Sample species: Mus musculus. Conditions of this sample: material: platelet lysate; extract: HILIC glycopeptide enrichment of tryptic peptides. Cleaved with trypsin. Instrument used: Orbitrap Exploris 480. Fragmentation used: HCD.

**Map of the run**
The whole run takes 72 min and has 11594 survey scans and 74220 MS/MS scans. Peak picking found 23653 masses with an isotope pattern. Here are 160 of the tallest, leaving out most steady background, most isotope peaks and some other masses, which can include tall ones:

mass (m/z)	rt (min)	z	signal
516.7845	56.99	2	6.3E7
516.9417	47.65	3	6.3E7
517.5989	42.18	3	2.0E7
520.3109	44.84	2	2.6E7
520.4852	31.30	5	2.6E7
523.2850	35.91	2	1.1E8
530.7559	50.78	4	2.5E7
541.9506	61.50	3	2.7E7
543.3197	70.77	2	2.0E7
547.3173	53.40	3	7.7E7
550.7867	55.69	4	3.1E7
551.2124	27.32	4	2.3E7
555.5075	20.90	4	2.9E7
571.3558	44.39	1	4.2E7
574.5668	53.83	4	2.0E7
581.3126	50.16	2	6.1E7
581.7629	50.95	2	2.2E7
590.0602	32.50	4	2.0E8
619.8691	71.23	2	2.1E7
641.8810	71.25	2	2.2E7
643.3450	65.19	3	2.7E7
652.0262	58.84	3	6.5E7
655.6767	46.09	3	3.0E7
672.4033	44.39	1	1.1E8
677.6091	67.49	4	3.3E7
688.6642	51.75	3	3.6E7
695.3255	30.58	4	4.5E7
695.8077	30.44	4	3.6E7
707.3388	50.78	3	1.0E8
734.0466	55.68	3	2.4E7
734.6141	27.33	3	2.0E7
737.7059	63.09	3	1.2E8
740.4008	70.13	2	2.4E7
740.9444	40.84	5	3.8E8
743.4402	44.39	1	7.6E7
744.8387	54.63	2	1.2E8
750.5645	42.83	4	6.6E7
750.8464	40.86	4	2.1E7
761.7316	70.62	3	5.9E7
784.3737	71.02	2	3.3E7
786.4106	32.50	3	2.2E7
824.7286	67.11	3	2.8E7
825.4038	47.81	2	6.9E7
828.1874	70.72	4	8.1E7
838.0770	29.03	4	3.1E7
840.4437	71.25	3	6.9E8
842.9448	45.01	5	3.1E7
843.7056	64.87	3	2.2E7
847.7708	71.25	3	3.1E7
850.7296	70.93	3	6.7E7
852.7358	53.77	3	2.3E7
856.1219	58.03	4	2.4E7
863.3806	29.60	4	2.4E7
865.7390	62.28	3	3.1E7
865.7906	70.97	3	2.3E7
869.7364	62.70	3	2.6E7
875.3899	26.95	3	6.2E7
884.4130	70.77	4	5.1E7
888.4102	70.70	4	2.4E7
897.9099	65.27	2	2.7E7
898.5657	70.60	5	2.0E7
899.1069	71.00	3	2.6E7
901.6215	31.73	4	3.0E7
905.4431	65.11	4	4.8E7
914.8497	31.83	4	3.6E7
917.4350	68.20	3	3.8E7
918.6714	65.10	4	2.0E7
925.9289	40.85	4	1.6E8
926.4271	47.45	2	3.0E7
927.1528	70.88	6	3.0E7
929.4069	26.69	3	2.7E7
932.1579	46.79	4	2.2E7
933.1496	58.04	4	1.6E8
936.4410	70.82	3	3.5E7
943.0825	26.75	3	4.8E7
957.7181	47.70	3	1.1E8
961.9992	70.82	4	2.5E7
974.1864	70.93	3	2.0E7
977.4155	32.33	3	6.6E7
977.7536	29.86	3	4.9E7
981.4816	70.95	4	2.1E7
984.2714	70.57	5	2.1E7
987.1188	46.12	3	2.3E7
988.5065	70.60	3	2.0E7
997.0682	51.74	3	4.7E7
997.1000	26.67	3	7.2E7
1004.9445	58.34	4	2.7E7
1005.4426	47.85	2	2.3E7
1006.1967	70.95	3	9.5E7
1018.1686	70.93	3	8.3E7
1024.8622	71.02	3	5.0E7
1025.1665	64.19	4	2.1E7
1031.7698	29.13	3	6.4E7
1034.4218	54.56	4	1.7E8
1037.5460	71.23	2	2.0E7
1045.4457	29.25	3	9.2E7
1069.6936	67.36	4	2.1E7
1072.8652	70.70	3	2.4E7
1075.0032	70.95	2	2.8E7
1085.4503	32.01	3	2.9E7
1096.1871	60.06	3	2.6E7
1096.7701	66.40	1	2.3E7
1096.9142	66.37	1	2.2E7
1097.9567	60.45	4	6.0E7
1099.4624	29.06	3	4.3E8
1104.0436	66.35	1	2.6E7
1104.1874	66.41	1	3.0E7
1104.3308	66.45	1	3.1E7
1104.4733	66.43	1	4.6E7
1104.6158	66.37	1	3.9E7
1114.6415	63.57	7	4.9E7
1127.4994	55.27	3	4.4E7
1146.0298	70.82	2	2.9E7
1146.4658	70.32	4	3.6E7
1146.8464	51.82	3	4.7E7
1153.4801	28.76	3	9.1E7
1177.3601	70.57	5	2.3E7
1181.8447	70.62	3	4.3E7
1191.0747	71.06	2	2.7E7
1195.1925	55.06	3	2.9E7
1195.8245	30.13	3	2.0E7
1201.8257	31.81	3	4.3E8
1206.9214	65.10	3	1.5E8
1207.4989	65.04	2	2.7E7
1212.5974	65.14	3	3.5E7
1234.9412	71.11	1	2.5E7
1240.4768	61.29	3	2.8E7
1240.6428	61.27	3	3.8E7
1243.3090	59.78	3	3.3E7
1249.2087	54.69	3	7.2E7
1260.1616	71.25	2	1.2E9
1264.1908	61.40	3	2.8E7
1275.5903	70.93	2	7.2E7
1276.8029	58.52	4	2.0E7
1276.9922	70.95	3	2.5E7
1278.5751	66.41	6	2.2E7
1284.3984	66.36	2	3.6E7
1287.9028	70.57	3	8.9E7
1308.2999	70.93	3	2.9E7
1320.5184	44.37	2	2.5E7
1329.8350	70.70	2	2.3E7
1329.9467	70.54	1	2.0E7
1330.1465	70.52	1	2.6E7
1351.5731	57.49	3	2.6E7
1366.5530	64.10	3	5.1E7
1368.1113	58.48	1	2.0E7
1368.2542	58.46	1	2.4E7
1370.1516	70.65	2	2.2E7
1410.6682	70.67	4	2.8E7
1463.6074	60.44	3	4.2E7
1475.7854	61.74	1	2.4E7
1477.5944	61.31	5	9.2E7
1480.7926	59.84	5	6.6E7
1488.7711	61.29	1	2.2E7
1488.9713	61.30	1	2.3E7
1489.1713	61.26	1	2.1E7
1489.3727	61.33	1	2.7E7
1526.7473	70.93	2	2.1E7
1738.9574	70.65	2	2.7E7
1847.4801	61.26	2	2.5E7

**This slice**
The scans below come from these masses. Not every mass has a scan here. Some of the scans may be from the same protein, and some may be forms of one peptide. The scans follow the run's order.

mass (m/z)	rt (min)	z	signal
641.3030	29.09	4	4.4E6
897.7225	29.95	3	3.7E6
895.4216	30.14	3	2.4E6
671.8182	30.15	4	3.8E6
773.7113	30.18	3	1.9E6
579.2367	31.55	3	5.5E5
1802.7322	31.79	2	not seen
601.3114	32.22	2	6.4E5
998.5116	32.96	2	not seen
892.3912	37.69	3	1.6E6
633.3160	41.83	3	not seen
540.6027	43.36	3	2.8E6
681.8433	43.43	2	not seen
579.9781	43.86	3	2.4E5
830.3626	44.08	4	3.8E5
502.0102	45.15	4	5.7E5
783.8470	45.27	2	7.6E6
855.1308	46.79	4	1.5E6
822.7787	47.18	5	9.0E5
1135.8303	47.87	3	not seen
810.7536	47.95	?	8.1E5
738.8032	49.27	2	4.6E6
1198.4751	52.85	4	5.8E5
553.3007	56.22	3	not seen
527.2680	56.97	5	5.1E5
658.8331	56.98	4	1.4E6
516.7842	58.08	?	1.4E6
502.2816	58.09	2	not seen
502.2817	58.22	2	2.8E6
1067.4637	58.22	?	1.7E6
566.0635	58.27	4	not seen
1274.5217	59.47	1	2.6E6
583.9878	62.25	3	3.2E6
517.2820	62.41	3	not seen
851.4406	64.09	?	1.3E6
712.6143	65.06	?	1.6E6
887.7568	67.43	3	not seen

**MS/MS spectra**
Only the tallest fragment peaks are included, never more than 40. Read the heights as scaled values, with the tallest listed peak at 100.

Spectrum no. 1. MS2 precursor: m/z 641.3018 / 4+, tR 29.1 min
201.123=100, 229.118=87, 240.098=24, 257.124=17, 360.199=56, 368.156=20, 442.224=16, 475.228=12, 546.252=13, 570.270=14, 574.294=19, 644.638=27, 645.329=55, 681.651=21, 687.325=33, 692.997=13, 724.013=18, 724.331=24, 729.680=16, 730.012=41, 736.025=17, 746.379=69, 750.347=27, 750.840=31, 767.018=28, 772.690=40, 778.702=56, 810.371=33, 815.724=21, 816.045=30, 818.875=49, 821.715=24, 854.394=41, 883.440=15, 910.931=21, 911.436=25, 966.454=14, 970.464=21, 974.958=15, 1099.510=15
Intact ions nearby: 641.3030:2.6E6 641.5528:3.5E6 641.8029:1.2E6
Marked peaks: a2 = 201.123, b2 = 229.118, y7 = 746.379, y21^3+ = 778.702, y3 = 360.199, y6 = 645.329, y15^2+ = 818.875, y16^2+ = 854.394, y15-NH3^2+ = 810.371, y14^2+ = 750.347, y17^2+ isotope = 911.436, y22^3+ = 821.715, b6-H2O = 724.331, y9 = 970.464, y17^2+ = 910.931, y5 = 574.294, QQ internal = 257.124, y8^2+ = 442.224, y8 = 883.440, y10 = 1099.510, y18^2+ = 974.958, y18-NH3^2+ = 966.454, y15^3+ = 546.252, y19^3+ = 692.997, y4 = 475.228
Best match: VEEQQQLAHSNQAESHTAVDQGR, very strong

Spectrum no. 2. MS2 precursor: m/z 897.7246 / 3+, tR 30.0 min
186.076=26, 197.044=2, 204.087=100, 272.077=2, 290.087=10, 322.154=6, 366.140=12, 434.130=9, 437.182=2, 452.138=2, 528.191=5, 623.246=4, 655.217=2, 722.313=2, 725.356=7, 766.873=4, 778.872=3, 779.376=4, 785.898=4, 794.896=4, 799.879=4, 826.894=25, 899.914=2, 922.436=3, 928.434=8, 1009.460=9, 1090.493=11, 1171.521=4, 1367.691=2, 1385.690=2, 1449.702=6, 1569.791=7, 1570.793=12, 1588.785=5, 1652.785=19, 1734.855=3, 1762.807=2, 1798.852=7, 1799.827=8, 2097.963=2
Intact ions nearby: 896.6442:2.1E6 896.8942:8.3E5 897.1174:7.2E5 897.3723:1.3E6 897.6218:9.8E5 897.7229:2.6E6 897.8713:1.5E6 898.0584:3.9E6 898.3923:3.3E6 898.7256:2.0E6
Marked peaks: HexNAc = 204.087, HexNAc-H2O = 186.076, Y1^2+ = 826.894, Y1 = 1652.785, HexHexNAc = 366.140, y10-NH3 = 1090.493, Y3^2+ = 1009.460, Y2^2+ = 928.434, Y1+Fuc = 1798.852, Y0^2+ = 725.356, y2 = 322.154, Y0 = 1449.702, Hex2HexNAc = 528.191, y5 = 623.246, Y5^2+ = 1171.521, y8 = 922.436, y6 = 722.313, y3 = 437.182
Best match: KVDNASLVADDM[+15.9949]R plus an N-glycan near 1241 Da; its composition is open, strong

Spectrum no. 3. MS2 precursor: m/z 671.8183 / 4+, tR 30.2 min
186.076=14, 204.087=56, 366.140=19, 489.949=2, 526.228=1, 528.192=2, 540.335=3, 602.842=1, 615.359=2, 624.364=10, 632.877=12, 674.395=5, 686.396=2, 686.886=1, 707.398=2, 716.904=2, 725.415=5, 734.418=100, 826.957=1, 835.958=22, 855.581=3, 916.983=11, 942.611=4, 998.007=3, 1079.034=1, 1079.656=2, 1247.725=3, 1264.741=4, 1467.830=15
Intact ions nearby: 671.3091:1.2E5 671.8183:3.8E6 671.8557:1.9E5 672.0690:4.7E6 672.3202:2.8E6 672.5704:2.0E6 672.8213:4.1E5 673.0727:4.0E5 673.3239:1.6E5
Marked peaks: Y1^2+ = 734.418, HexNAc = 204.087, Y2^2+ = 835.958, HexHexNAc = 366.140, Y1 = 1467.830, HexNAc-H2O = 186.076, Y0^2+ = 632.877, Y3^2+ = 916.983, Y0 = 1264.741, y9 = 942.611, Y4^2+ = 998.007, y10^2+ = 540.335, y8 = 855.581, Hex2HexNAc = 528.192, y10 = 1079.656, Y1^3+ = 489.949, Y5^2+ = 1079.034
Best match: AN[+1419.5022]HSGAVVLLKR, strong

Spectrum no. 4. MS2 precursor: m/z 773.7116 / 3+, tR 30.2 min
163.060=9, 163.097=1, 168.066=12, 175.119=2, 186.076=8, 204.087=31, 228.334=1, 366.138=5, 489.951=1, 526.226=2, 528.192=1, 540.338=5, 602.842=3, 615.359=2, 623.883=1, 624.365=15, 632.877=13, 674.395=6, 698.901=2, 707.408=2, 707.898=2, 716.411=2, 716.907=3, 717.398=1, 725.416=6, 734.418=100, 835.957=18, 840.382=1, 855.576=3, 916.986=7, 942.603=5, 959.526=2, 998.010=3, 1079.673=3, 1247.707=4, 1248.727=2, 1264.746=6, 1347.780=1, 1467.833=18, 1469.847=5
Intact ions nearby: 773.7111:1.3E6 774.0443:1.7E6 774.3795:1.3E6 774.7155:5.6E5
Marked peaks: Y1^2+ = 734.418, HexNAc = 204.087, Y2^2+ = 835.957, Y1 = 1467.833, Y0^2+ = 632.877, HexNAc-2H2O = 168.066, HexNAc-H2O = 186.076, Y3^2+ = 916.986, Y0 = 1264.746, y9 = 942.603, HexHexNAc = 366.138, y10^2+ = 540.338, y8 = 855.576, Y4^2+ = 998.010, y10 = 1079.673, y1 = 175.119, Y1^3+ = 489.951, Hex2HexNAc = 528.192
Best match: AN[+1054.3700]HSGAVVLLKR, strong

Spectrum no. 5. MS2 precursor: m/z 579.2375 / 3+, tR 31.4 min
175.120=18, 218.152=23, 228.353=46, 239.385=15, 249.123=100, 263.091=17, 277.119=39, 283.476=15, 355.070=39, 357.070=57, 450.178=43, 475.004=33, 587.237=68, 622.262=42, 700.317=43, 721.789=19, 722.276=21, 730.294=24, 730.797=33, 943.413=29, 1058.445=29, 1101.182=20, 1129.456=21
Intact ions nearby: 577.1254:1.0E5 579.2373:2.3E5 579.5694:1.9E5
Marked peaks: a2 = 249.123, y4 = 587.237, y3 = 450.178, y5 = 700.317, y10^2+ = 622.262, b2 = 277.119, y12^2+ isotope = 730.797, y8 = 1058.445, y7 = 943.413, y12^2+ = 730.294, y9 = 1129.456, y12-NH3^2+ = 721.789, y1 = 175.120
Best match: FESENADNEIHC[+57.0215]DR, very strong

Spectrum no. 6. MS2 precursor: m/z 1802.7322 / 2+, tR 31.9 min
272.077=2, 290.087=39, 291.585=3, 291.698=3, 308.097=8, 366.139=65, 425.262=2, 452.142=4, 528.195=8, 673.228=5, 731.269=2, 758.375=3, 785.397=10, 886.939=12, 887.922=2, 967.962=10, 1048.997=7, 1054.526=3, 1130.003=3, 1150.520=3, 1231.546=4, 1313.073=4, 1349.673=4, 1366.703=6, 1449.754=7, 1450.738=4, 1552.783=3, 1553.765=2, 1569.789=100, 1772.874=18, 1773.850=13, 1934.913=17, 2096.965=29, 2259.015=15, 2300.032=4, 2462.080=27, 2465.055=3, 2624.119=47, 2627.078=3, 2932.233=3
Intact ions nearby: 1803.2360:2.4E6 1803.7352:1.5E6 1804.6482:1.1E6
Marked peaks: -
Best match: no confident match

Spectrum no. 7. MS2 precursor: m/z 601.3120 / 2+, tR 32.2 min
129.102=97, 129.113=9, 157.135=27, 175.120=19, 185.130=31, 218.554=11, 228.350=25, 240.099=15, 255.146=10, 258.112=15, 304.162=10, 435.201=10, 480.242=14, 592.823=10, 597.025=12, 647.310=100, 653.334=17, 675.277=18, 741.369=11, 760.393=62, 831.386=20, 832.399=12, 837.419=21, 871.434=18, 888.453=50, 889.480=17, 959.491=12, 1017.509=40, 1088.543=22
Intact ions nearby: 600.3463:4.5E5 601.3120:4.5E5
Marked peaks: y5 = 647.310, y6 = 760.393, y7 = 888.453, y8 = 1017.509, b2 = 185.130, a2 = 157.135, y9 = 1088.543, y1 = 175.120, y7-NH3 = 871.434, y2 = 304.162, imm R = 129.113
Best match: LAEQLSQQER, very strong

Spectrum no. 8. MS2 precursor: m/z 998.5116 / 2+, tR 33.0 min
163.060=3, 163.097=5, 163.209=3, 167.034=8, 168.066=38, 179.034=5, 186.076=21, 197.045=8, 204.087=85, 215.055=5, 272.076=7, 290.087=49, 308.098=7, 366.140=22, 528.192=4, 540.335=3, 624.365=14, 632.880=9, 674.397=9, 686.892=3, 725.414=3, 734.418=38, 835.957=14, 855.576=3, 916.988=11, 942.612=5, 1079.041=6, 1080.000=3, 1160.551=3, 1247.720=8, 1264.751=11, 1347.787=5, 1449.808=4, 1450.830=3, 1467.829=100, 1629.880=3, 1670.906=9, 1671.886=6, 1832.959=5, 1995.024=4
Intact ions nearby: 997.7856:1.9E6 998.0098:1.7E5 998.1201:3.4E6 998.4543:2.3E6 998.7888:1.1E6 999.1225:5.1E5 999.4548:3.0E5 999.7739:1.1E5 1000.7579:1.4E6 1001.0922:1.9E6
Marked peaks: Y1 = 1467.829, HexNAc = 204.087, Y1^2+ = 734.418, HexNAc-2H2O = 168.066, HexHexNAc = 366.140, HexNAc-H2O = 186.076, Y2^2+ = 835.957, Y0 = 1264.751, Y3^2+ = 916.988, Y0^2+ = 632.880, Y2 = 1670.906, y9 = 942.612, Y3 = 1832.959, Hex2HexNAc = 528.192, Y4 = 1995.024, y10^2+ = 540.335, y8 = 855.576
Best match: ANHSGAVVLLKR carrying about 730 Da of N-glycan of unsettled composition, taking the precursor as the M+1 isotope peak, strong

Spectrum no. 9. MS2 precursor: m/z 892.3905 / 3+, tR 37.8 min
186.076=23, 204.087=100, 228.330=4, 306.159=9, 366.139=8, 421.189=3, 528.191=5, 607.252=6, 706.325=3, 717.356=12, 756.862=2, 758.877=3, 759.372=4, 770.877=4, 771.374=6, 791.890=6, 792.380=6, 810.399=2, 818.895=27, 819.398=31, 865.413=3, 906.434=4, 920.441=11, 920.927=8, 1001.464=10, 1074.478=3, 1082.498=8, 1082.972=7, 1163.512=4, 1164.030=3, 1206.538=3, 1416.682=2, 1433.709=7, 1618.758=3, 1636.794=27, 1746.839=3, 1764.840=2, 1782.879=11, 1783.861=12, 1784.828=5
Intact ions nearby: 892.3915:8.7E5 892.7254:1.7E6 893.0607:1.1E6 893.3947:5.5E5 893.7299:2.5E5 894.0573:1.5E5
Marked peaks: HexNAc = 204.087, y7 = 819.398, Y1 = 1636.794, Y1^2+ = 818.895, HexNAc-H2O = 186.076, Y0^2+ = 717.356, Y2^2+ = 920.441, Y3^2+ = 1001.464, y2 = 306.159, Y4^2+ = 1082.498, HexHexNAc = 366.139, Y0 = 1433.709, y5 = 607.252, Hex2HexNAc = 528.191, Y5^2+ = 1163.512, y8 = 906.434, y11 = 1206.538, y3 = 421.189, y10-NH3 = 1074.478, y6 = 706.325
Best match: KVDNASLVADDMR plus an N-glycan near 1241 Da; its composition is open, strong

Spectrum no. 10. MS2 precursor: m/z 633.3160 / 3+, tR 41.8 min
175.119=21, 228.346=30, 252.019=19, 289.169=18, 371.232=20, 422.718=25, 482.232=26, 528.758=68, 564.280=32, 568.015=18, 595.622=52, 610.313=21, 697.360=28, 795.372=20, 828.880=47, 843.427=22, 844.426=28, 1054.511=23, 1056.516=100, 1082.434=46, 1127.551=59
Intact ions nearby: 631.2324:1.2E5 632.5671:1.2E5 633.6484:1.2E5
Marked peaks: y9 = 1056.516, y9^2+ = 528.758, y10 = 1127.551, y16^3+ = 595.622, y15^2+ = 828.880, y10^2+ = 564.280, y6 = 697.360, y7 = 844.426, y4 = 482.232, y7^2+ = 422.718, b10 = 1054.511, y1 = 175.119, b3 = 371.232
Best match: IKEDDAVAPDFSKGSYR, very strong

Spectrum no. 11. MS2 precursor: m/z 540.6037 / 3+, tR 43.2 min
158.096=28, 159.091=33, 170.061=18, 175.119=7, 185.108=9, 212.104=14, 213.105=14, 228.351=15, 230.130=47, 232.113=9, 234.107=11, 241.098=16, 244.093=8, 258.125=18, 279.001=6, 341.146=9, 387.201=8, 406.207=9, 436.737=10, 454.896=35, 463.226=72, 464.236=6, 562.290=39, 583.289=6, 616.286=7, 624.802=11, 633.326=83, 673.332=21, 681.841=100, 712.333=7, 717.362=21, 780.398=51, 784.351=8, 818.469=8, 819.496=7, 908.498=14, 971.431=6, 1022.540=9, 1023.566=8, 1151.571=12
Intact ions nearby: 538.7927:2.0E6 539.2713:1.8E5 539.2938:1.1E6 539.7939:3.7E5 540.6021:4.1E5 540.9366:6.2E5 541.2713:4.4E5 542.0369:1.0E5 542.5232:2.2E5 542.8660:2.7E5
Marked peaks: y13^2+ = 681.841, y7 = 633.326, y5 = 463.226, y8 = 780.398, a2 = 230.130, y6 = 562.290, y13^3+ = 454.896, imm W = 159.091, y14^2+ = 717.362, y13-NH3^2+ = 673.332, b2 = 258.125, y9 = 908.498, PN internal = 212.104, y11 = 1151.571, y12-NH3^2+ = 624.802, y5^2+ = 232.113, y10 = 1022.540, PNE internal = 341.146, y4 = 406.207, NE internal = 244.093, y1 = 175.119
Best match: WAPNENKFAVGSGSR, very strong

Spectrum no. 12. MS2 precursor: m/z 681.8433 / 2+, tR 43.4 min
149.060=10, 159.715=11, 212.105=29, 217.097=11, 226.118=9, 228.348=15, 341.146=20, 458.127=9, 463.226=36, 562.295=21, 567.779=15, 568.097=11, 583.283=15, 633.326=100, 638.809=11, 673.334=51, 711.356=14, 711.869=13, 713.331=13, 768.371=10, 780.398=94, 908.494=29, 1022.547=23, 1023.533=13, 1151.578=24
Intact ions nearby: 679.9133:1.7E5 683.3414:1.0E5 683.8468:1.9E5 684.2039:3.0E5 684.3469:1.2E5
Relative to scan 11, this peptide measures about 257.12 Da lighter. Shared peaks include that scan's y5, y6, y7, y8, y9, y10 and y11.
Marked peaks: y7 = 633.326, y8 = 780.398, prec-NH3^2+ = 673.334, y5 = 463.226, b2 = 212.105, y9 = 908.494, y11 = 1151.578, y10 = 1022.547, y6 = 562.295, b3 = 341.146, b5 = 583.283, y11-NH3^2+ = 567.779, b6-NH3 = 713.331
Best match: PNENKFAVGSGSR, very strong

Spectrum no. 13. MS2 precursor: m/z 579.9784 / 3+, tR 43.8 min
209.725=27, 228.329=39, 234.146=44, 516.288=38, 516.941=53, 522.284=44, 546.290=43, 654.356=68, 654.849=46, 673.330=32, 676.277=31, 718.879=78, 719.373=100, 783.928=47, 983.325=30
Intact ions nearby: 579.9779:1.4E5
Marked peaks: y12^2+ = 718.879, y11^2+ = 654.356, y13^3+ = 522.284, y2 = 234.146, y9^2+ = 516.288
Best match: TAKEFETRLQGIESK picked at isotope +1, strong

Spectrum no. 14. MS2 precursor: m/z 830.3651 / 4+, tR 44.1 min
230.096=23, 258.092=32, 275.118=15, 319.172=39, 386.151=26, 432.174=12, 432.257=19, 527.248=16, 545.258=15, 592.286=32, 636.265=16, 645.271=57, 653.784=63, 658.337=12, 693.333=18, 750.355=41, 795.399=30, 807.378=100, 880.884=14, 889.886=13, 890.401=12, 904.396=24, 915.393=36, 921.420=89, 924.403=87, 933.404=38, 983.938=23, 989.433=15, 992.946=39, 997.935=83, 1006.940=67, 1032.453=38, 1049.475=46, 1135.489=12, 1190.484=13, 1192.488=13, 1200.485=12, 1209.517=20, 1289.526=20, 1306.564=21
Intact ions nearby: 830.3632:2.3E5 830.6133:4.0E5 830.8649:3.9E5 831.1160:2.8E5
Marked peaks: y8 = 807.378, y9 = 921.420, b17-H2O^2+ = 924.403, b18-H2O^2+ = 997.935, b18^2+ = 1006.940, y12^2+ = 653.784, y12-NH3^2+ = 645.271, y10 = 1049.475, y7 = 750.355, y3 = 319.172, y10-NH3 = 1032.453, b17^2+ = 933.404, PC[+57.0215] internal = 258.092, y5 = 592.286, b7 = 795.399, PC[+57.0215]Q internal = 386.151, y9-NH3 = 904.396, PC[+57.0215]-CO internal = 230.096, y12 = 1306.564, y12-NH3 = 1289.526, y11 = 1209.517, y4 = 432.257, y6 = 693.333, b5-H2O = 527.248, b5 = 545.258, b16-H2O^2+ = 880.884, b16^2+ = 889.886, y11-NH3 = 1192.488, b20^2+ = 1135.489, b4 = 432.174, b6 = 658.337
Best match: NTDTIIHPAQEHSSC[+57.0215]SSFPC[+57.0215]QNGGTC[+57.0215]ISGR, very strong

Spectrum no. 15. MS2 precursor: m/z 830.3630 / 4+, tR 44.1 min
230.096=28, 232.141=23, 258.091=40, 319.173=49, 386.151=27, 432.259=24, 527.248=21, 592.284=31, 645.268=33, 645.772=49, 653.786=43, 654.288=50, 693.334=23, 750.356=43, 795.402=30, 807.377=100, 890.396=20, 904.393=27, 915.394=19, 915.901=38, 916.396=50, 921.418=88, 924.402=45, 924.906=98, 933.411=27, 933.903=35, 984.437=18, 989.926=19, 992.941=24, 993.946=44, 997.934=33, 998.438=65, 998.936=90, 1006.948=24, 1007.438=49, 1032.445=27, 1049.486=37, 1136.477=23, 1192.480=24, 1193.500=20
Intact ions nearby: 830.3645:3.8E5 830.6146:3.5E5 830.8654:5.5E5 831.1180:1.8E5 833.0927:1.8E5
The same precursor as scan 14 and at about the same time. The peaks in common include that scan's y4, y5, y6, y7, y8, y9, y10 and y12^2+.
Marked peaks: y8 = 807.377, b17-NH3^2+ = 924.906, b18-NH3^2+ isotope = 998.936, y9 = 921.418, b18-NH3^2+ = 998.438, y12^2+ isotope = 654.288, y3 = 319.173, y12-NH3^2+ isotope = 645.772, b17-H2O^2+ = 924.402, y12^2+ = 653.786, y7 = 750.356, PC[+57.0215] internal = 258.091, y10 = 1049.486, b18-H2O^2+ = 997.934, y12-NH3^2+ = 645.268, y5 = 592.284, b7 = 795.402, PC[+57.0215]-CO internal = 230.096, PC[+57.0215]Q internal = 386.151, y10-NH3 = 1032.445, y9-NH3 = 904.393, b17^2+ = 933.411, b18^2+ = 1006.948, y4 = 432.259, y11-NH3 = 1192.480, y6 = 693.334, y2 = 232.141, b5-H2O = 527.248
Best match: NTDTIIHPAQEHSSC[+57.0215]SSFPC[+57.0215]QNGGTC[+57.0215]ISGR, strong

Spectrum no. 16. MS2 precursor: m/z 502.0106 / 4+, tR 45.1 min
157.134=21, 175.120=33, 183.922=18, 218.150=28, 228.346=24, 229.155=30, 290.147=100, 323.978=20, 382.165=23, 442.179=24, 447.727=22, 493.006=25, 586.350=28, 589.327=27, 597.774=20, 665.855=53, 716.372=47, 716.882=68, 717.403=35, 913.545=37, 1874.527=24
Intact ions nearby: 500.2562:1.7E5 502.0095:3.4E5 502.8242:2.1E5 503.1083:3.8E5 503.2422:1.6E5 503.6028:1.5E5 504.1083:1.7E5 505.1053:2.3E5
Marked peaks: y11^2+ = 665.855, y12^2+ = 716.372, y8 = 913.545, y6 = 717.403, y2 = 218.150, y5 = 589.327, b4-H2O = 442.179
Best match: QEMALTC[+57.0215]EKPVKELEAK picked at isotope +1, strong

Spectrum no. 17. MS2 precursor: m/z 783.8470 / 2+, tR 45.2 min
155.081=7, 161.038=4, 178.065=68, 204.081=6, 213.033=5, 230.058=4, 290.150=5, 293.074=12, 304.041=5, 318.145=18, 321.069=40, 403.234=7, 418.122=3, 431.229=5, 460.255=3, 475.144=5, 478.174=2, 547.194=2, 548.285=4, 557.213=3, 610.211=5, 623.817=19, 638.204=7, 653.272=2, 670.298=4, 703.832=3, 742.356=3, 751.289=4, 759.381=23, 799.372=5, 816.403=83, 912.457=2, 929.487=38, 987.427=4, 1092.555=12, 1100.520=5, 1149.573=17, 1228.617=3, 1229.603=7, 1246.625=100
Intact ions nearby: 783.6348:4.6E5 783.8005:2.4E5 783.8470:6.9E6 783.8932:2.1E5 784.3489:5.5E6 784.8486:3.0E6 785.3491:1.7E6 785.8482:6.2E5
Marked peaks: y11 = 1246.625, y7 = 816.403, b2 = 321.069, y8 = 929.487, y6 = 759.381, y11^2+ = 623.817, PGY internal = 318.145, y10 = 1149.573, a2 = 293.074, y9 = 1092.555, PG internal = 155.081, y11-NH3 = 1229.603, b5 = 638.204, PGYI internal = 431.229, a5 = 610.211, y7-NH3 = 799.372, b4 = 475.144, b6 = 751.289, y4 = 548.285, y12^2+ = 703.832, b3 = 418.122, y6-NH3 = 742.356, C[+57.0215]PGY internal = 478.174, y8-NH3 = 912.457
Best match: C[+57.0215]C[+57.0215]PGYIGPNC[+57.0215]QLK, very strong

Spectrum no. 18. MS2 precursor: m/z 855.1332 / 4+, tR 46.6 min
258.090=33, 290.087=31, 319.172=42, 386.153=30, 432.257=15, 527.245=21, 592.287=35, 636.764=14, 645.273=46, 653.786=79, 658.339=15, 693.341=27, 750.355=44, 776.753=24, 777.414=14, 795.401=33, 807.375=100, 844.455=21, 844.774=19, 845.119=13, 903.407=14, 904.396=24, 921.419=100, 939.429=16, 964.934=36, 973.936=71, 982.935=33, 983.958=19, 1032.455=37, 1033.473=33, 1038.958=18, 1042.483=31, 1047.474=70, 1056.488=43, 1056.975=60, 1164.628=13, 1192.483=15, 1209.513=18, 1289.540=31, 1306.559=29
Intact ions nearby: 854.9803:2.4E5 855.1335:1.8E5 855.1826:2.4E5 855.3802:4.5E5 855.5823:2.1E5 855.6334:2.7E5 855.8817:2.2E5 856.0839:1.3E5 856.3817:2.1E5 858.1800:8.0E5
Marked peaks: y9 = 921.419, y8 = 807.375, y12^2+ = 653.786, b18-H2O^2+ = 973.936, b19-H2O^2+ = 1047.474, y12-NH3^2+ = 645.273, y7 = 750.355, b19^2+ = 1056.488, y3 = 319.172, y10-NH3 = 1032.455, y5 = 592.287, b18^2+ = 982.935, PC[+57.0215] internal = 258.090, b7 = 795.401, y12-NH3 = 1289.540, y12 = 1306.559, y6 = 693.341, y9-NH3 = 904.396, b5-H2O = 527.245, y11 = 1209.513, b17^2+ = 939.429, y4 = 432.257, b6 = 658.339, y11-NH3 = 1192.483, y9-H2O = 903.407
Best match: NTDTIIHPVAQEHSSC[+57.0215]SSFPC[+57.0215]QNGGTC[+57.0215]ISGR, strong

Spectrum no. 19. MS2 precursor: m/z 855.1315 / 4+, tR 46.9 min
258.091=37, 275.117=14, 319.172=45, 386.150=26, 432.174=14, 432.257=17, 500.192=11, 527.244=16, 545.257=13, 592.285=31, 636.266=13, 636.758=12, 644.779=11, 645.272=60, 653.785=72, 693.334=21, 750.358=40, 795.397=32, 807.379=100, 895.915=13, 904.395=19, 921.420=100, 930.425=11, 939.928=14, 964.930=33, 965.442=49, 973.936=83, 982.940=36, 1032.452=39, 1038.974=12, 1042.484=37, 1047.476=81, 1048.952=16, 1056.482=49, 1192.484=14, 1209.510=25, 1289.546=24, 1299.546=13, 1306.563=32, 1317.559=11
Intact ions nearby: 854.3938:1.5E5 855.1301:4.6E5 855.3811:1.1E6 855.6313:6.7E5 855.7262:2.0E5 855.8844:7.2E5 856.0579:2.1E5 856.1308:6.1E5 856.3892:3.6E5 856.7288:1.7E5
The same precursor as scan 18 and at about the same time. Shared peaks include that scan's y5, y6, y7, y8, y9, y11, y12 and y12^2+.
Marked peaks: y9 = 921.420, y8 = 807.379, b18-H2O^2+ = 973.936, b19-H2O^2+ = 1047.476, y12^2+ = 653.785, y12-NH3^2+ = 645.272, b19^2+ = 1056.482, y3 = 319.172, y7 = 750.358, y10-NH3 = 1032.452, PC[+57.0215] internal = 258.091, b18^2+ = 982.940, y12 = 1306.563, b7 = 795.397, y5 = 592.285, PC[+57.0215]Q internal = 386.150, y11 = 1209.510, y12-NH3 = 1289.546, y6 = 693.334, y9-NH3 = 904.395, y4 = 432.257, b5-H2O = 527.244, y11-NH3 = 1192.484, b4 = 432.174, b16^2+ = 895.915, b5 = 545.257, PC[+57.0215]QN internal = 500.192, b17-H2O^2+ = 930.425, y12-H2O^2+ = 644.779
Best match: NTDTIIHPVAQEHSSC[+57.0215]SSFPC[+57.0215]QNGGTC[+57.0215]ISGR, strong

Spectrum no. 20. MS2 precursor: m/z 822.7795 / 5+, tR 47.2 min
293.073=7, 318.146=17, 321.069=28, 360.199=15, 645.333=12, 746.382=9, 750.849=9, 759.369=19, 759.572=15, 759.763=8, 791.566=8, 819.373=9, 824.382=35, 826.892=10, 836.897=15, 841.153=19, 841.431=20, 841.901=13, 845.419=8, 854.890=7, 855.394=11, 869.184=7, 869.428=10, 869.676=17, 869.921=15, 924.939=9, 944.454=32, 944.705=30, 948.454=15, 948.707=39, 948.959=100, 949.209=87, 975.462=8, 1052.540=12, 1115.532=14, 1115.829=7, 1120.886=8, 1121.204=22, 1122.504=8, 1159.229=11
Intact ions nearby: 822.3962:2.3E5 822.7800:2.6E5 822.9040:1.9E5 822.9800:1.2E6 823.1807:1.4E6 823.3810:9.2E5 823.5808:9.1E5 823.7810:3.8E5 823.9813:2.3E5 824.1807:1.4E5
Relative to scan 1, this peptide measures about 1547.68 Da heavier. Shared peaks include scan 1's y3, y6 and y7.
Marked peaks: b14^2+ = 824.382, b2 = 321.069, y3 = 360.199, y6 = 645.333, prec-NH3^5+ = 819.373, y7 = 746.382, a2 = 293.073
Best match: C[+57.0215]C[+57.0215]PGYIGPNC[+57.0215]QLKVEEQQQLAHSNQAESHTAVDQGR, weak

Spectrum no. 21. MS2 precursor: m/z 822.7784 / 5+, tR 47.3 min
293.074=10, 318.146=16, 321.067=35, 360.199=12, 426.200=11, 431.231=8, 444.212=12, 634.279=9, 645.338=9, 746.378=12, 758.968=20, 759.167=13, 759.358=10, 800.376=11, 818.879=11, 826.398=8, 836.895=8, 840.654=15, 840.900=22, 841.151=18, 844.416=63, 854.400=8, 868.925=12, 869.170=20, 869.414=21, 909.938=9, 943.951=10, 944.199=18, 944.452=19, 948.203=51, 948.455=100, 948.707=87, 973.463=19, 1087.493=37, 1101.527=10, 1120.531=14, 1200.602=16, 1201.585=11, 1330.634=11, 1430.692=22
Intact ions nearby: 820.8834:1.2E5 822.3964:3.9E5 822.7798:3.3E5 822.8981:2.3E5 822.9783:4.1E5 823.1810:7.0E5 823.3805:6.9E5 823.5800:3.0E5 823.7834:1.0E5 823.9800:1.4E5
Compared with scan 1, the neutral mass is about 1547.68 Da heavier. Recurring here: that scan's y3, y6, y7, y15^2+ and y16^2+.
Marked peaks: b2 = 321.067, y30^3+ = 1120.531, y3 = 360.199, y7 = 746.378, y15^2+ = 818.879, y29^3+ = 1101.527, a2 = 293.074, y6 = 645.338, y16^2+ = 854.400
Best match: C[+57.0215]C[+57.0215]PGYIGPNC[+57.0215]QLKVEEQQQLAHSNQAESHTAVDQGR, weak
Likely interfering peptide: NVTELNEPLSNEER, 2+, precursor 822.40. Ions: b4 = 444.212, y5 = 634.279, b7 = 800.376, y7 = 844.416, y8 = 973.463

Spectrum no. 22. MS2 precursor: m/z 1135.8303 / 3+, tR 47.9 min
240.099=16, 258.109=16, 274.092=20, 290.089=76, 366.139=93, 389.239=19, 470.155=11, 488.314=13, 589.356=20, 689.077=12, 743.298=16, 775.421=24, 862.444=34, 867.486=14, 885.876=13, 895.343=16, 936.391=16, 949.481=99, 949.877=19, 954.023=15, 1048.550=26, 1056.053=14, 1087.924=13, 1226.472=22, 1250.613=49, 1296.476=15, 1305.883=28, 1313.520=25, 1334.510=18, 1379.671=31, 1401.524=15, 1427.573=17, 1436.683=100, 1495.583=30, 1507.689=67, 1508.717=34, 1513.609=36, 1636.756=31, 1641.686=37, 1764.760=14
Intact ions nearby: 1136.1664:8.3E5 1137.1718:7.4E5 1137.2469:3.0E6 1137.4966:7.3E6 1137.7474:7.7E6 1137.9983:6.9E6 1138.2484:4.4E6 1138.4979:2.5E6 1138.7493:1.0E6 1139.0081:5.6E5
Marked peaks: y14 = 1436.683, y9 = 949.481, y15 = 1507.689, y12 = 1250.613, b15 = 1641.686, b14 = 1513.609, y8 = 862.444, y13 = 1379.671, y16 = 1636.756, b14-H2O = 1495.583, y10 = 1048.550, b12 = 1313.520, y7 = 775.421, b11 = 1226.472, y5 = 589.356, b17^2+ = 949.877, y3 = 389.239, QE-H2O internal = 240.099, QE internal = 258.109, b12-NH3 = 1296.476, y4 = 488.314
Best match: GQDNQDSSHQESSLQQEAGEDSVSSGETVELK, very strong

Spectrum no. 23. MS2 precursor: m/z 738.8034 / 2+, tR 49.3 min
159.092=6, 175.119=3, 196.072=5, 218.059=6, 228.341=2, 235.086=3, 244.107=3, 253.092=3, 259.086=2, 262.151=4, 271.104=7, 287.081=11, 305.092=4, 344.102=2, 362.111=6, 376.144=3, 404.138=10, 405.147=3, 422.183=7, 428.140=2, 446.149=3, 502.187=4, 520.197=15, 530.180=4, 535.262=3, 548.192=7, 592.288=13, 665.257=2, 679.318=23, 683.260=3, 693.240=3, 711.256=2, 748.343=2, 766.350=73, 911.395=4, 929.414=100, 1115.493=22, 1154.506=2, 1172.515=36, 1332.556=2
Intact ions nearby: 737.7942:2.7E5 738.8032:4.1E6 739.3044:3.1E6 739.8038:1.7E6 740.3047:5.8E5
Marked peaks: y8 = 929.414, y7 = 766.350, y10 = 1172.515, y6 = 679.318, y9 = 1115.493, a5 = 520.197, y5 = 592.288, b3-H2O = 287.081, C[+57.0215]GW internal = 404.138, b5 = 548.192, y3 = 422.183, b4 = 362.111, imm W = 159.092, C[+57.0215]G internal = 218.059, b5-H2O = 530.180, b3 = 305.092, y2 = 262.151, y4 = 535.262, GW internal = 244.107, a6 = 683.260, y1 = 175.119, b6-H2O = 693.240, y11 = 1332.556, b4-H2O = 344.102, y10-H2O = 1154.506, b6 = 711.256, y7-H2O = 748.343
Best match: GSC[+57.0215]GWYSSGLC[+57.0215]SR, very strong

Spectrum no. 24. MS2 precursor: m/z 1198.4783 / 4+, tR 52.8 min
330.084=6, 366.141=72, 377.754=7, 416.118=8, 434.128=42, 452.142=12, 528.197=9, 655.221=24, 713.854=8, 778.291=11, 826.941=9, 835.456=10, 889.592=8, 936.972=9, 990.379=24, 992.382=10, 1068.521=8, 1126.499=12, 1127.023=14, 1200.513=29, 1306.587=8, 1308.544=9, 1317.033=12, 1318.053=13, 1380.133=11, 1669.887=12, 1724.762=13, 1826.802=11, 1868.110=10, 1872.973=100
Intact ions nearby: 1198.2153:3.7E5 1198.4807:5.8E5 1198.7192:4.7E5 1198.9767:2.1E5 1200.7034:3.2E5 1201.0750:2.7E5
Marked peaks: -
Best match: no peptide assigned

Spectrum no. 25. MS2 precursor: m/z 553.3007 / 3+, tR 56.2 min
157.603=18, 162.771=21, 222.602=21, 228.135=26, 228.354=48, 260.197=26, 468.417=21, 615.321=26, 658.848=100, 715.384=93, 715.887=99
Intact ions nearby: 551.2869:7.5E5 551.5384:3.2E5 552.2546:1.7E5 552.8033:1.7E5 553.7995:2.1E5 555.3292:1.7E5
Marked peaks: y11^2+ = 658.848, y12^2+ isotope = 715.887, y12^2+ = 715.384, b3 = 228.135, y10^2+ = 615.321, y2 = 260.197
Best match: GGILSNERDVDLQLK picked at isotope +1, strong

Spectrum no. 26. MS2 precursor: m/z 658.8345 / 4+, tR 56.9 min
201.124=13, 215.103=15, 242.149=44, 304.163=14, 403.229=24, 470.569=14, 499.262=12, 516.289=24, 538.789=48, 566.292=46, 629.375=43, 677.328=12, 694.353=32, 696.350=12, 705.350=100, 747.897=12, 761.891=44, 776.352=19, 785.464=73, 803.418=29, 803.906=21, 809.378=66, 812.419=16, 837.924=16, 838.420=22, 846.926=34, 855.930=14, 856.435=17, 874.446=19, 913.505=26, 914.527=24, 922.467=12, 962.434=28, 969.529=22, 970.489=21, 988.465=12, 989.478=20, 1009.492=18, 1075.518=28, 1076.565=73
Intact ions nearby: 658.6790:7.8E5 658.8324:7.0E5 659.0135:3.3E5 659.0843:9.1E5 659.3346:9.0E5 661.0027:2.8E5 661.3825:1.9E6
Marked peaks: b12^2+ = 705.350, y6 = 809.378, y4 = 566.292, b13^2+ = 761.891, b15-H2O^2+ = 846.926, y5 = 694.353, b14-H2O^2+ = 803.418, y3 = 403.229, b8 = 969.529, b14-NH3^2+ = 803.906, y8 = 1009.492, b15^2+ isotope = 856.435, b14^2+ = 812.419, b15^2+ = 855.930, y2 = 304.163, b12^3+ = 470.569, SL internal = 201.124, y5-NH3 = 677.328, b12-H2O^2+ = 696.350, y7 = 922.467
Best match: LLRFQSSHHSTDITSLDQYVER, strong

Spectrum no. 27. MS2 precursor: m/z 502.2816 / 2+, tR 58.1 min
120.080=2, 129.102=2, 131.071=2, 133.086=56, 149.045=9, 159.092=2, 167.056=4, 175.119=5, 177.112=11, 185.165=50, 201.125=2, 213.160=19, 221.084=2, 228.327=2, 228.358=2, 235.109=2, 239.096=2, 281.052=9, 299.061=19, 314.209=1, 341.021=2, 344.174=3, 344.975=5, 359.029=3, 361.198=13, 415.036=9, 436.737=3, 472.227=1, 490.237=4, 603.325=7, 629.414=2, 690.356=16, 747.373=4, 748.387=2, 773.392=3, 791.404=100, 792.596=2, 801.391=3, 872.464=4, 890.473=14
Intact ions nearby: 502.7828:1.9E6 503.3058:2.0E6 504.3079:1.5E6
Marked peaks: y6 = 791.404, a2 = 185.165, b2 = 213.160, y5 = 690.356, y7 = 890.473, y2 = 361.198, y4 = 603.325, y1 = 175.119, y3 = 490.237, y7-H2O = 872.464, y2-NH3 = 344.174, y7-H2O^2+ = 436.737, y6-H2O = 773.392, VT internal = 201.125, imm W = 159.092, b3 = 314.209, y3-H2O = 472.227
Best match: IVTSLEWR, very strong

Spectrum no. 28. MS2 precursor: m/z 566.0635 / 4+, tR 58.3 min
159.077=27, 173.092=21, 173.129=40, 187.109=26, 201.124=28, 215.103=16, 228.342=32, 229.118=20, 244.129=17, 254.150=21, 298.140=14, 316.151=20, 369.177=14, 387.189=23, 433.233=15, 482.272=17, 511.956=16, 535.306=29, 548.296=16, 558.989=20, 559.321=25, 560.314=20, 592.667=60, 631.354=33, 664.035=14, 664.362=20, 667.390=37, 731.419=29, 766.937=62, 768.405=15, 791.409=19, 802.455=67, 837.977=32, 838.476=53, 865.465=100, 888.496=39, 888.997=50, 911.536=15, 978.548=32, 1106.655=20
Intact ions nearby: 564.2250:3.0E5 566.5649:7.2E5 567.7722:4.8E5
Marked peaks: y8 = 865.465, y15^2+ = 802.455, y14^2+ = 766.937, y17^3+ = 592.667, y16^2+ isotope = 838.476, y17^2+ isotope = 888.997, SI-CO internal = 173.129, y17^2+ = 888.496, y12^2+ = 667.390, y6 = 631.354, y9 = 978.548, y16^2+ = 837.977, y15^3+ = 535.306, y13^2+ = 731.419, SI internal = 201.124, b2 = 159.077, DV-CO internal = 187.109, y16^3+ isotope = 559.321, b4 = 387.189, b3-H2O = 254.150, TA internal = 173.092, y5 = 560.314, y10 = 1106.655, y16^3+ = 558.989, SID internal = 316.151, ID internal = 229.118, TAA internal = 244.129, DV internal = 215.103, y7 = 768.405, y8^2+ = 433.233, b4-H2O = 369.177, y19^3+ = 664.035, SID-H2O internal = 298.140
Best match: ASIDVTAAAQNIKLPHAGTQVR, very strong

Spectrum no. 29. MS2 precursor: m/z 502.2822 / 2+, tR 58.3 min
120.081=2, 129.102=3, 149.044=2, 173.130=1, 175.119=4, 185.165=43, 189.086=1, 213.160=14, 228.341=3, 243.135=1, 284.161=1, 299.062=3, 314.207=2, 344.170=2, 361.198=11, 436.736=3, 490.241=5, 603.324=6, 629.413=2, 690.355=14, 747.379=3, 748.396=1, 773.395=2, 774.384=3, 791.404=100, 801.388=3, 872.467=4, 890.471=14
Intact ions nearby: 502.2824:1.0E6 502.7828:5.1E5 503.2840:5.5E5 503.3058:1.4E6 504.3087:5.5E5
The same precursor as scan 27 and at about the same time. The peaks in common include scan 27's b3, y1, y2, y3, y4, y5, y6 and y7.
Marked peaks: y6 = 791.404, a2 = 185.165, b2 = 213.160, y7 = 890.471, y5 = 690.355, y2 = 361.198, y4 = 603.324, y3 = 490.241, y1 = 175.119, y7-H2O = 872.467, y6-NH3 = 774.384, y7-H2O^2+ = 436.736, y6-H2O = 773.395, b3 = 314.207, y2-NH3 = 344.170, TS internal = 189.086, LE internal = 243.135
Best match: IVTSLEWR, very strong

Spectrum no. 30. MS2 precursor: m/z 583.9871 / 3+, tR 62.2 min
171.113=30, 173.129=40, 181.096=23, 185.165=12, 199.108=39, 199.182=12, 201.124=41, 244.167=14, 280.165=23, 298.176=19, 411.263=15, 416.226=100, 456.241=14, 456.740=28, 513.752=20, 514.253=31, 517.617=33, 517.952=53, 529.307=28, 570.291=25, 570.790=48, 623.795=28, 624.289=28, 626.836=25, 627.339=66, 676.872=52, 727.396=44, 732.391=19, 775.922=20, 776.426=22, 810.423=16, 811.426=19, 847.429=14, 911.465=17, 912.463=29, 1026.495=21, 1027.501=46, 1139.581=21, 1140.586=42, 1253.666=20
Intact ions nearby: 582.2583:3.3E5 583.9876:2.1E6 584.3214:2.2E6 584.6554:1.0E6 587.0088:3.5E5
Marked peaks: y4 = 416.226, b2 = 201.124, a2 = 173.129, y5 = 529.307, y12^2+ = 626.836, y11^2+ = 570.291, b3-H2O = 280.165, y10 = 1026.495, y11 = 1139.581, y10^2+ = 513.752, b3 = 298.176, y9 = 911.465, y8 = 810.423, PTVI internal = 411.263, y9^2+ = 456.241
Best match: LSPTVILDTGSHLPSGR, very strong

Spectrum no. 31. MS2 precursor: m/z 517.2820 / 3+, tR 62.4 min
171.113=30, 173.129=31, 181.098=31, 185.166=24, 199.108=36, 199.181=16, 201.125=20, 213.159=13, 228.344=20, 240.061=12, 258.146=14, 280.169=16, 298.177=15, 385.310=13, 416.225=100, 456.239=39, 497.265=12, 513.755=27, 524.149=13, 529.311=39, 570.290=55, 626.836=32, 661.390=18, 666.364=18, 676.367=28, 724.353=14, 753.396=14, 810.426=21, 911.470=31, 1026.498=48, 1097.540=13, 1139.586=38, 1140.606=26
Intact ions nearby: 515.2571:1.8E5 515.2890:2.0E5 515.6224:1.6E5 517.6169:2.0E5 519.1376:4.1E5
Relative to scan 30, this peptide measures about 200.12 Da lighter. The peaks in common include that scan's y8, y9, y9^2+, y10, y10^2+, y11, y11^2+ and y12^2+.
Marked peaks: y4 = 416.225, y11^2+ = 570.290, y10 = 1026.498, y5 = 529.311, y9^2+ = 456.239, y11 = 1139.586, b2 = 199.108, y12^2+ = 626.836, b2-H2O = 181.098, y9 = 911.470, TV-CO internal = 173.129, a2 = 171.113, y13^2+ = 676.367, y10^2+ = 513.755, VI-CO internal = 185.166, y8 = 810.426, TV internal = 201.125, y6 = 666.364, b3-H2O = 280.169, b3 = 298.177, y7 = 753.396, VI internal = 213.159
Best match: PTVILDTGSHLPSGR, very strong

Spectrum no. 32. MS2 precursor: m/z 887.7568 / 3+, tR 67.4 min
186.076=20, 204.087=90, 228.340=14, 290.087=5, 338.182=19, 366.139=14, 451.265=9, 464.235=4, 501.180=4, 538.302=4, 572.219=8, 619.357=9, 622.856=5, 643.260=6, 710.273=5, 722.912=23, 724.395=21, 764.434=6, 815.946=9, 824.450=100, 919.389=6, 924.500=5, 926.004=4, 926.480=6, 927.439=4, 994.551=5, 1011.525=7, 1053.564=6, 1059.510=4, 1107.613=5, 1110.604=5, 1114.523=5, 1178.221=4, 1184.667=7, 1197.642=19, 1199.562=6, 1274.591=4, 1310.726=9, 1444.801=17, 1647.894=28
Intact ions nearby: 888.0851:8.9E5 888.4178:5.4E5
Marked peaks: Y1^2+ = 824.450, HexNAc = 204.087, Y1 = 1647.894, Y0^2+ = 722.912, b7 = 724.395, HexNAc-H2O = 186.076, b3 = 338.182, Y0 = 1444.801, HexHexNAc = 366.139, b6-H2O = 619.357, b4 = 451.265, b11 = 1184.667, b10-H2O = 1053.564, y11^2+ = 622.856, y9 = 994.551, Y2^2+ = 926.004, b5 = 538.302
Best match: SIHLSVSFSLLN[+1216.4229]K, strong

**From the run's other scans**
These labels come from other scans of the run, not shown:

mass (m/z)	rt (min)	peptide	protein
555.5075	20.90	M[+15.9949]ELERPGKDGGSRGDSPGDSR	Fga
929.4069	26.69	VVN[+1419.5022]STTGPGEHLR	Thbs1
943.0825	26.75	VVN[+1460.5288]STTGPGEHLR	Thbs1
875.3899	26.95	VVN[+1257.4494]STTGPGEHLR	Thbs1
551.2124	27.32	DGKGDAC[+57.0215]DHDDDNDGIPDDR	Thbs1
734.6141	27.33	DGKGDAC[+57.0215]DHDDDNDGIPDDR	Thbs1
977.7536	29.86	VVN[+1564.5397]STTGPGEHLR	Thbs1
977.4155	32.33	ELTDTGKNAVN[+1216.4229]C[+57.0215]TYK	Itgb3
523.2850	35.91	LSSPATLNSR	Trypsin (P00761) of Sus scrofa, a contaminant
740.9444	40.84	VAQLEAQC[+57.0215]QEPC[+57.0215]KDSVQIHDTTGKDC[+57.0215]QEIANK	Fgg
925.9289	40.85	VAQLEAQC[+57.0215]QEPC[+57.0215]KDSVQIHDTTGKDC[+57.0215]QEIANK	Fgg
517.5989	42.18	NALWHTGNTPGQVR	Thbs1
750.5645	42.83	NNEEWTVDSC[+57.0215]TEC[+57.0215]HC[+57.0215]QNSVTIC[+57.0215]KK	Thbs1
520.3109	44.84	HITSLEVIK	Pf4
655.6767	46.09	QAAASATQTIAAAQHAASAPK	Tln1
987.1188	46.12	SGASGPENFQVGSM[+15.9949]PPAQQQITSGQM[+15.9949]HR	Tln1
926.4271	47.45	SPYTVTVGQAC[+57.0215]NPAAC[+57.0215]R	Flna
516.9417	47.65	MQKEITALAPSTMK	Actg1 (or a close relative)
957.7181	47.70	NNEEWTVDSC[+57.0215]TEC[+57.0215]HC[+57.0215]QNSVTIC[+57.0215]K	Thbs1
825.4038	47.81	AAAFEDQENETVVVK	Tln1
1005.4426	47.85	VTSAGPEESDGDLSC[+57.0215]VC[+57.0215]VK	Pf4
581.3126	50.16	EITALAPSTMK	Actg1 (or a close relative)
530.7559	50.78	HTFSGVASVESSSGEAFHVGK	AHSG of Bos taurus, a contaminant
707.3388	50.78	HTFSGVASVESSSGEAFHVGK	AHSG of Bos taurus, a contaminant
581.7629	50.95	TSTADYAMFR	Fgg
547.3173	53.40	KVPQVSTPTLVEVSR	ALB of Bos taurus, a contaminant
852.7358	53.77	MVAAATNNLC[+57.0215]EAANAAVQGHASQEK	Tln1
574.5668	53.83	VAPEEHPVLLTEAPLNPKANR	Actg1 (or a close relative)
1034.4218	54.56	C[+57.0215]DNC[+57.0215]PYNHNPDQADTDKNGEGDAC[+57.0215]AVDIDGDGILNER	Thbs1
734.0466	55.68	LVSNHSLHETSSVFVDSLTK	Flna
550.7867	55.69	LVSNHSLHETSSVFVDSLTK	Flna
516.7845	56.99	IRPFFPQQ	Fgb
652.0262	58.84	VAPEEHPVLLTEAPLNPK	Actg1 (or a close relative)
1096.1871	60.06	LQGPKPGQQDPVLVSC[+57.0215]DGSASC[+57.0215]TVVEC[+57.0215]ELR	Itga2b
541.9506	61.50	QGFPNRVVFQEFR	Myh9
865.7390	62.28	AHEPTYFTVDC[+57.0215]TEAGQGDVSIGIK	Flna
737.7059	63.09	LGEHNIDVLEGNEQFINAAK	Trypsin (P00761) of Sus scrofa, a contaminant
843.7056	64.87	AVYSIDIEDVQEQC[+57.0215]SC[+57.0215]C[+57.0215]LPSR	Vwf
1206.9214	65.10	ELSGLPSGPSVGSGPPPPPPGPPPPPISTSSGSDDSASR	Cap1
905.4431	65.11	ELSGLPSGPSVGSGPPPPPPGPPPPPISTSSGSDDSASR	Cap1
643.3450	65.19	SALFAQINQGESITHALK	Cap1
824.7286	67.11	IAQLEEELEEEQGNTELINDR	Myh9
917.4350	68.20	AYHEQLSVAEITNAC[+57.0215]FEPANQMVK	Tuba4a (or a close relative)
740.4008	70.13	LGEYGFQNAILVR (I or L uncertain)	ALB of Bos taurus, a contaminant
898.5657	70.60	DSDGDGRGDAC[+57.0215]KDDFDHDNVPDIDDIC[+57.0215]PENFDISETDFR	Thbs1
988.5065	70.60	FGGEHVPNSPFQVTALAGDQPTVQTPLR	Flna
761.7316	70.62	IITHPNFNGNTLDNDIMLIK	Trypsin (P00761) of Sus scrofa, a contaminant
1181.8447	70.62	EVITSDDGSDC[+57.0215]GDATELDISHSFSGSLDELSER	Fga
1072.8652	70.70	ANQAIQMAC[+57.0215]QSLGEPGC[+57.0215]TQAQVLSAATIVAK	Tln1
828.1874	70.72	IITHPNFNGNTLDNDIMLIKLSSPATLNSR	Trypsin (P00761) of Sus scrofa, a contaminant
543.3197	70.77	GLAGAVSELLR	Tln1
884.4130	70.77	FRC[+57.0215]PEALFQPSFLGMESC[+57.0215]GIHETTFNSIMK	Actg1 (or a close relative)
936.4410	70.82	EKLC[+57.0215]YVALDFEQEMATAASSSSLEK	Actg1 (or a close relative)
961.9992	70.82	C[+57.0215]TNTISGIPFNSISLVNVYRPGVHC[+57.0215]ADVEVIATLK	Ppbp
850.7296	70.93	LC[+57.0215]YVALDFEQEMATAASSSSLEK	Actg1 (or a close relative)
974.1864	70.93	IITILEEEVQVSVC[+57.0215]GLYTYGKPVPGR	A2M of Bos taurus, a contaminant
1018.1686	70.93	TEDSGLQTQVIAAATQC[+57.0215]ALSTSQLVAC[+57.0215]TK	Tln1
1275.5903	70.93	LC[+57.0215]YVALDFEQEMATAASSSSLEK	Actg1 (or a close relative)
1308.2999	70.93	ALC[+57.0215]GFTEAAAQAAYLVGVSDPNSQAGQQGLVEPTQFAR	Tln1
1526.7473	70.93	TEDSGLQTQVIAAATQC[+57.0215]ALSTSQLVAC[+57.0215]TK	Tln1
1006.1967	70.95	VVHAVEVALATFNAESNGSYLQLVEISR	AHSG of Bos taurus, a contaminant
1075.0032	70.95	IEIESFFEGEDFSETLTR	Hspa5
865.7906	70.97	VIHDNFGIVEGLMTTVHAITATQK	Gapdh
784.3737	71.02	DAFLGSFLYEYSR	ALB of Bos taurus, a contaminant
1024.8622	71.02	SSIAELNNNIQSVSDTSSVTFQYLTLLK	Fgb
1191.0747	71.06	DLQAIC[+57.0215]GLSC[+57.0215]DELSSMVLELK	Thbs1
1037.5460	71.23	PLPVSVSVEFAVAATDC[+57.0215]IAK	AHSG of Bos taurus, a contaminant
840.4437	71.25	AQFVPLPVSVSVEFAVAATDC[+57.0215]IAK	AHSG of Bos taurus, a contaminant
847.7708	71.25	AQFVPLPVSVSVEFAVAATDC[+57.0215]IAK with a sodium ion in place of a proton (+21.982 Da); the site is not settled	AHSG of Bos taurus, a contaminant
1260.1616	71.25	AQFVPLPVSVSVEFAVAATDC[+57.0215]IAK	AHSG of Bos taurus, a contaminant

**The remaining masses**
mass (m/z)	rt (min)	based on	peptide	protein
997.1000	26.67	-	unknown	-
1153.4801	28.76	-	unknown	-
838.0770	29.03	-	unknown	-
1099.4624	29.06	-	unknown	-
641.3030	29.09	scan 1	VEEQQQLAHSNQAESHTAVDQGR	Mmrn1
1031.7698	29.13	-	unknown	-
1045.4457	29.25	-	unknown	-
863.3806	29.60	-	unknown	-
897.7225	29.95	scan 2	KVDNASLVADDM[+15.9949]R carrying about 1241 Da of N-glycan of unsettled composition	Mmrn1
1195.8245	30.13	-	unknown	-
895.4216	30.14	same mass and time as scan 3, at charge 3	AN[+1419.5022]HSGAVVLLKR	Itga6
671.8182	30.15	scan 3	AN[+1419.5022]HSGAVVLLKR	Itga6
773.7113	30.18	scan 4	AN[+1054.3700]HSGAVVLLKR	Itga6
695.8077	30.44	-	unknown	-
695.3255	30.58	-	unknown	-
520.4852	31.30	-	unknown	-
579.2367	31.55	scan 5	FESENADNEIHC[+57.0215]DR	Mmrn1
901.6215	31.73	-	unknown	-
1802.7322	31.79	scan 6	unknown	-
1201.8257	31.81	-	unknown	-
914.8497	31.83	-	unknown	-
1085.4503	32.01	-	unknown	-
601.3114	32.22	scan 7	LAEQLSQQER	Mmrn1
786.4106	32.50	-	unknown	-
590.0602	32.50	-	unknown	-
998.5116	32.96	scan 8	ANHSGAVVLLKR with an N-glycan of about 730 Da, composition not settled, taking the precursor as the M+1 isotope peak	Itga6
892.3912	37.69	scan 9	KVDNASLVADDMR with an N-glycan of about 1241 Da, composition not settled	Mmrn1
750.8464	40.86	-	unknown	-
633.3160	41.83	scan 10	IKEDDAVAPDFSKGSYR	Mmrn1
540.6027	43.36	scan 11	WAPNENKFAVGSGSR	Arpc1b
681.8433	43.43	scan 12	PNENKFAVGSGSR	Arpc1b
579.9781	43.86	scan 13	TAKEFETRLQGIESK picked at isotope +1	Mmrn1
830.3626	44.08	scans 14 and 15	NTDTIIHPAQEHSSC[+57.0215]SSFPC[+57.0215]QNGGTC[+57.0215]ISGR	a variant or close relative of Mmrn1
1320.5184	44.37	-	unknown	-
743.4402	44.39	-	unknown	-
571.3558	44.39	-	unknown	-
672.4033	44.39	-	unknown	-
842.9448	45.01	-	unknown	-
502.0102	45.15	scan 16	QEMALTC[+57.0215]EKPVKELEAK picked at isotope +1	Mmrn1
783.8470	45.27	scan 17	C[+57.0215]C[+57.0215]PGYIGPNC[+57.0215]QLK	Mmrn1
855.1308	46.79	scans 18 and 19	NTDTIIHPVAQEHSSC[+57.0215]SSFPC[+57.0215]QNGGTC[+57.0215]ISGR	Mmrn1
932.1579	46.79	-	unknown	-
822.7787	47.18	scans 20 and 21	C[+57.0215]C[+57.0215]PGYIGPNC[+57.0215]QLKVEEQQQLAHSNQAESHTAVDQGR (uncertain)	Mmrn1, if the peptide is right
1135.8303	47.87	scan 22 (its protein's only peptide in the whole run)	GQDNQDSSHQESSLQQEAGEDSVSSGETVELK	Oxr1 (rests on one peptide)
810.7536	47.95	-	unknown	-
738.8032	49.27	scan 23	GSC[+57.0215]GWYSSGLC[+57.0215]SR	Mmrn1
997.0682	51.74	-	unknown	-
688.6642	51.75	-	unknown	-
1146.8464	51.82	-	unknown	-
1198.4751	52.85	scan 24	unknown	-
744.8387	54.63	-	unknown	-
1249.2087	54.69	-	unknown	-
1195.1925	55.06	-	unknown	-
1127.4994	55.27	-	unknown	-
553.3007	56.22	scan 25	GGILSNERDVDLQLK picked at isotope +1	Mmrn1
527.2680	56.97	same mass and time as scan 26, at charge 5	LLRFQSSHHSTDITSLDQYVER	Hsp90b1
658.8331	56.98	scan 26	LLRFQSSHHSTDITSLDQYVER	Hsp90b1
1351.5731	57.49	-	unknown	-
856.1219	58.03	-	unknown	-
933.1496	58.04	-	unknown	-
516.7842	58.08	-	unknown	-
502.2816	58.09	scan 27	IVTSLEWR	Mmrn1
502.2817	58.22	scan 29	IVTSLEWR	Mmrn1
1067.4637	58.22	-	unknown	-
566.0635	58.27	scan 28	ASIDVTAAAQNIKLPHAGTQVR	Itga6
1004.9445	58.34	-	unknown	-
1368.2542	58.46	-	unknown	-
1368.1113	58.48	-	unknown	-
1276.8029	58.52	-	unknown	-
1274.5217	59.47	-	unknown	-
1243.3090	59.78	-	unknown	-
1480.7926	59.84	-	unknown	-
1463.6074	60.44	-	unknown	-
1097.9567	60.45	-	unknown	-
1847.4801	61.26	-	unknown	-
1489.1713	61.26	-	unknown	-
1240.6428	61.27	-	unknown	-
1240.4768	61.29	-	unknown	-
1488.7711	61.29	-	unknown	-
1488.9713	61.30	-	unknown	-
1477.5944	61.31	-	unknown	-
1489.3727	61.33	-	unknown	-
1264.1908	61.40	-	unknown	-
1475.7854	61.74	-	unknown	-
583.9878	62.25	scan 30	LSPTVILDTGSHLPSGR	Mmrn1
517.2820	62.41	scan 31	PTVILDTGSHLPSGR	Mmrn1
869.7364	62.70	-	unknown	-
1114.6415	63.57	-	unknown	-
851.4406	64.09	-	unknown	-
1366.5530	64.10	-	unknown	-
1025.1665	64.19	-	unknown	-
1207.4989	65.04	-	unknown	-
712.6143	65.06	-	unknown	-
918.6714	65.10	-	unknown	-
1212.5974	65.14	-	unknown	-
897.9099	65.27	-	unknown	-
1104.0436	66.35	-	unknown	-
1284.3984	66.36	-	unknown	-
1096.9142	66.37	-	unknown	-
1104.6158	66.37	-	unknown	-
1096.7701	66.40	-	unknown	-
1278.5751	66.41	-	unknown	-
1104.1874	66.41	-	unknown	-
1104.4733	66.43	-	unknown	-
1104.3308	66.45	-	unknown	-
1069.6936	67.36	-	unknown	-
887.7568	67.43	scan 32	SIHLSVSFSLLN[+1216.4229]K	Mmrn1
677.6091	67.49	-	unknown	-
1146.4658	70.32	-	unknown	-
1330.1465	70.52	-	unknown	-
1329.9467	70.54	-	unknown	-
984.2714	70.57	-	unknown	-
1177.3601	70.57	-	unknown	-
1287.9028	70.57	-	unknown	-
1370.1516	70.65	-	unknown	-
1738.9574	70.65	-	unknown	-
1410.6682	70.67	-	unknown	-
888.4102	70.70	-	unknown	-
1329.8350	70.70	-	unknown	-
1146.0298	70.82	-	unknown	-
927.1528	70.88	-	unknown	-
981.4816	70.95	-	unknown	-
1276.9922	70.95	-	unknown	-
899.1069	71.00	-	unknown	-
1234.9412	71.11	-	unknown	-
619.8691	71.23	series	probably a PEG-type polymer or detergent, one of a series with steps of C2H4O	-
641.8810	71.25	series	probably a PEG-type polymer or detergent, one of a series with steps of C2H4O	-

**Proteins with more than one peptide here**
- Scans 1, 2, 5, 7, 9, 10, 13, 14, 15, 16, 17, 18, 19, 23, 25, 27, 29, 30, 31 and 32: 16 peptides of Multimerin-1 (Mmrn1, B2RPV6) or of its close relatives. Scans 20 and 21 may belong here too.
- Scans 3, 4, 8 and 28: 2 peptides of Integrin alpha-6 (Itga6, Q61739). These scans cover residues 283-294 and 977-998 of its 1091 residues.
- Scans 11 and 12: 2 peptides of Actin-related protein 2/3 complex subunit 1B (Arpc1b, Q9WV32). These scans cover residues 104-118 of its 372 residues.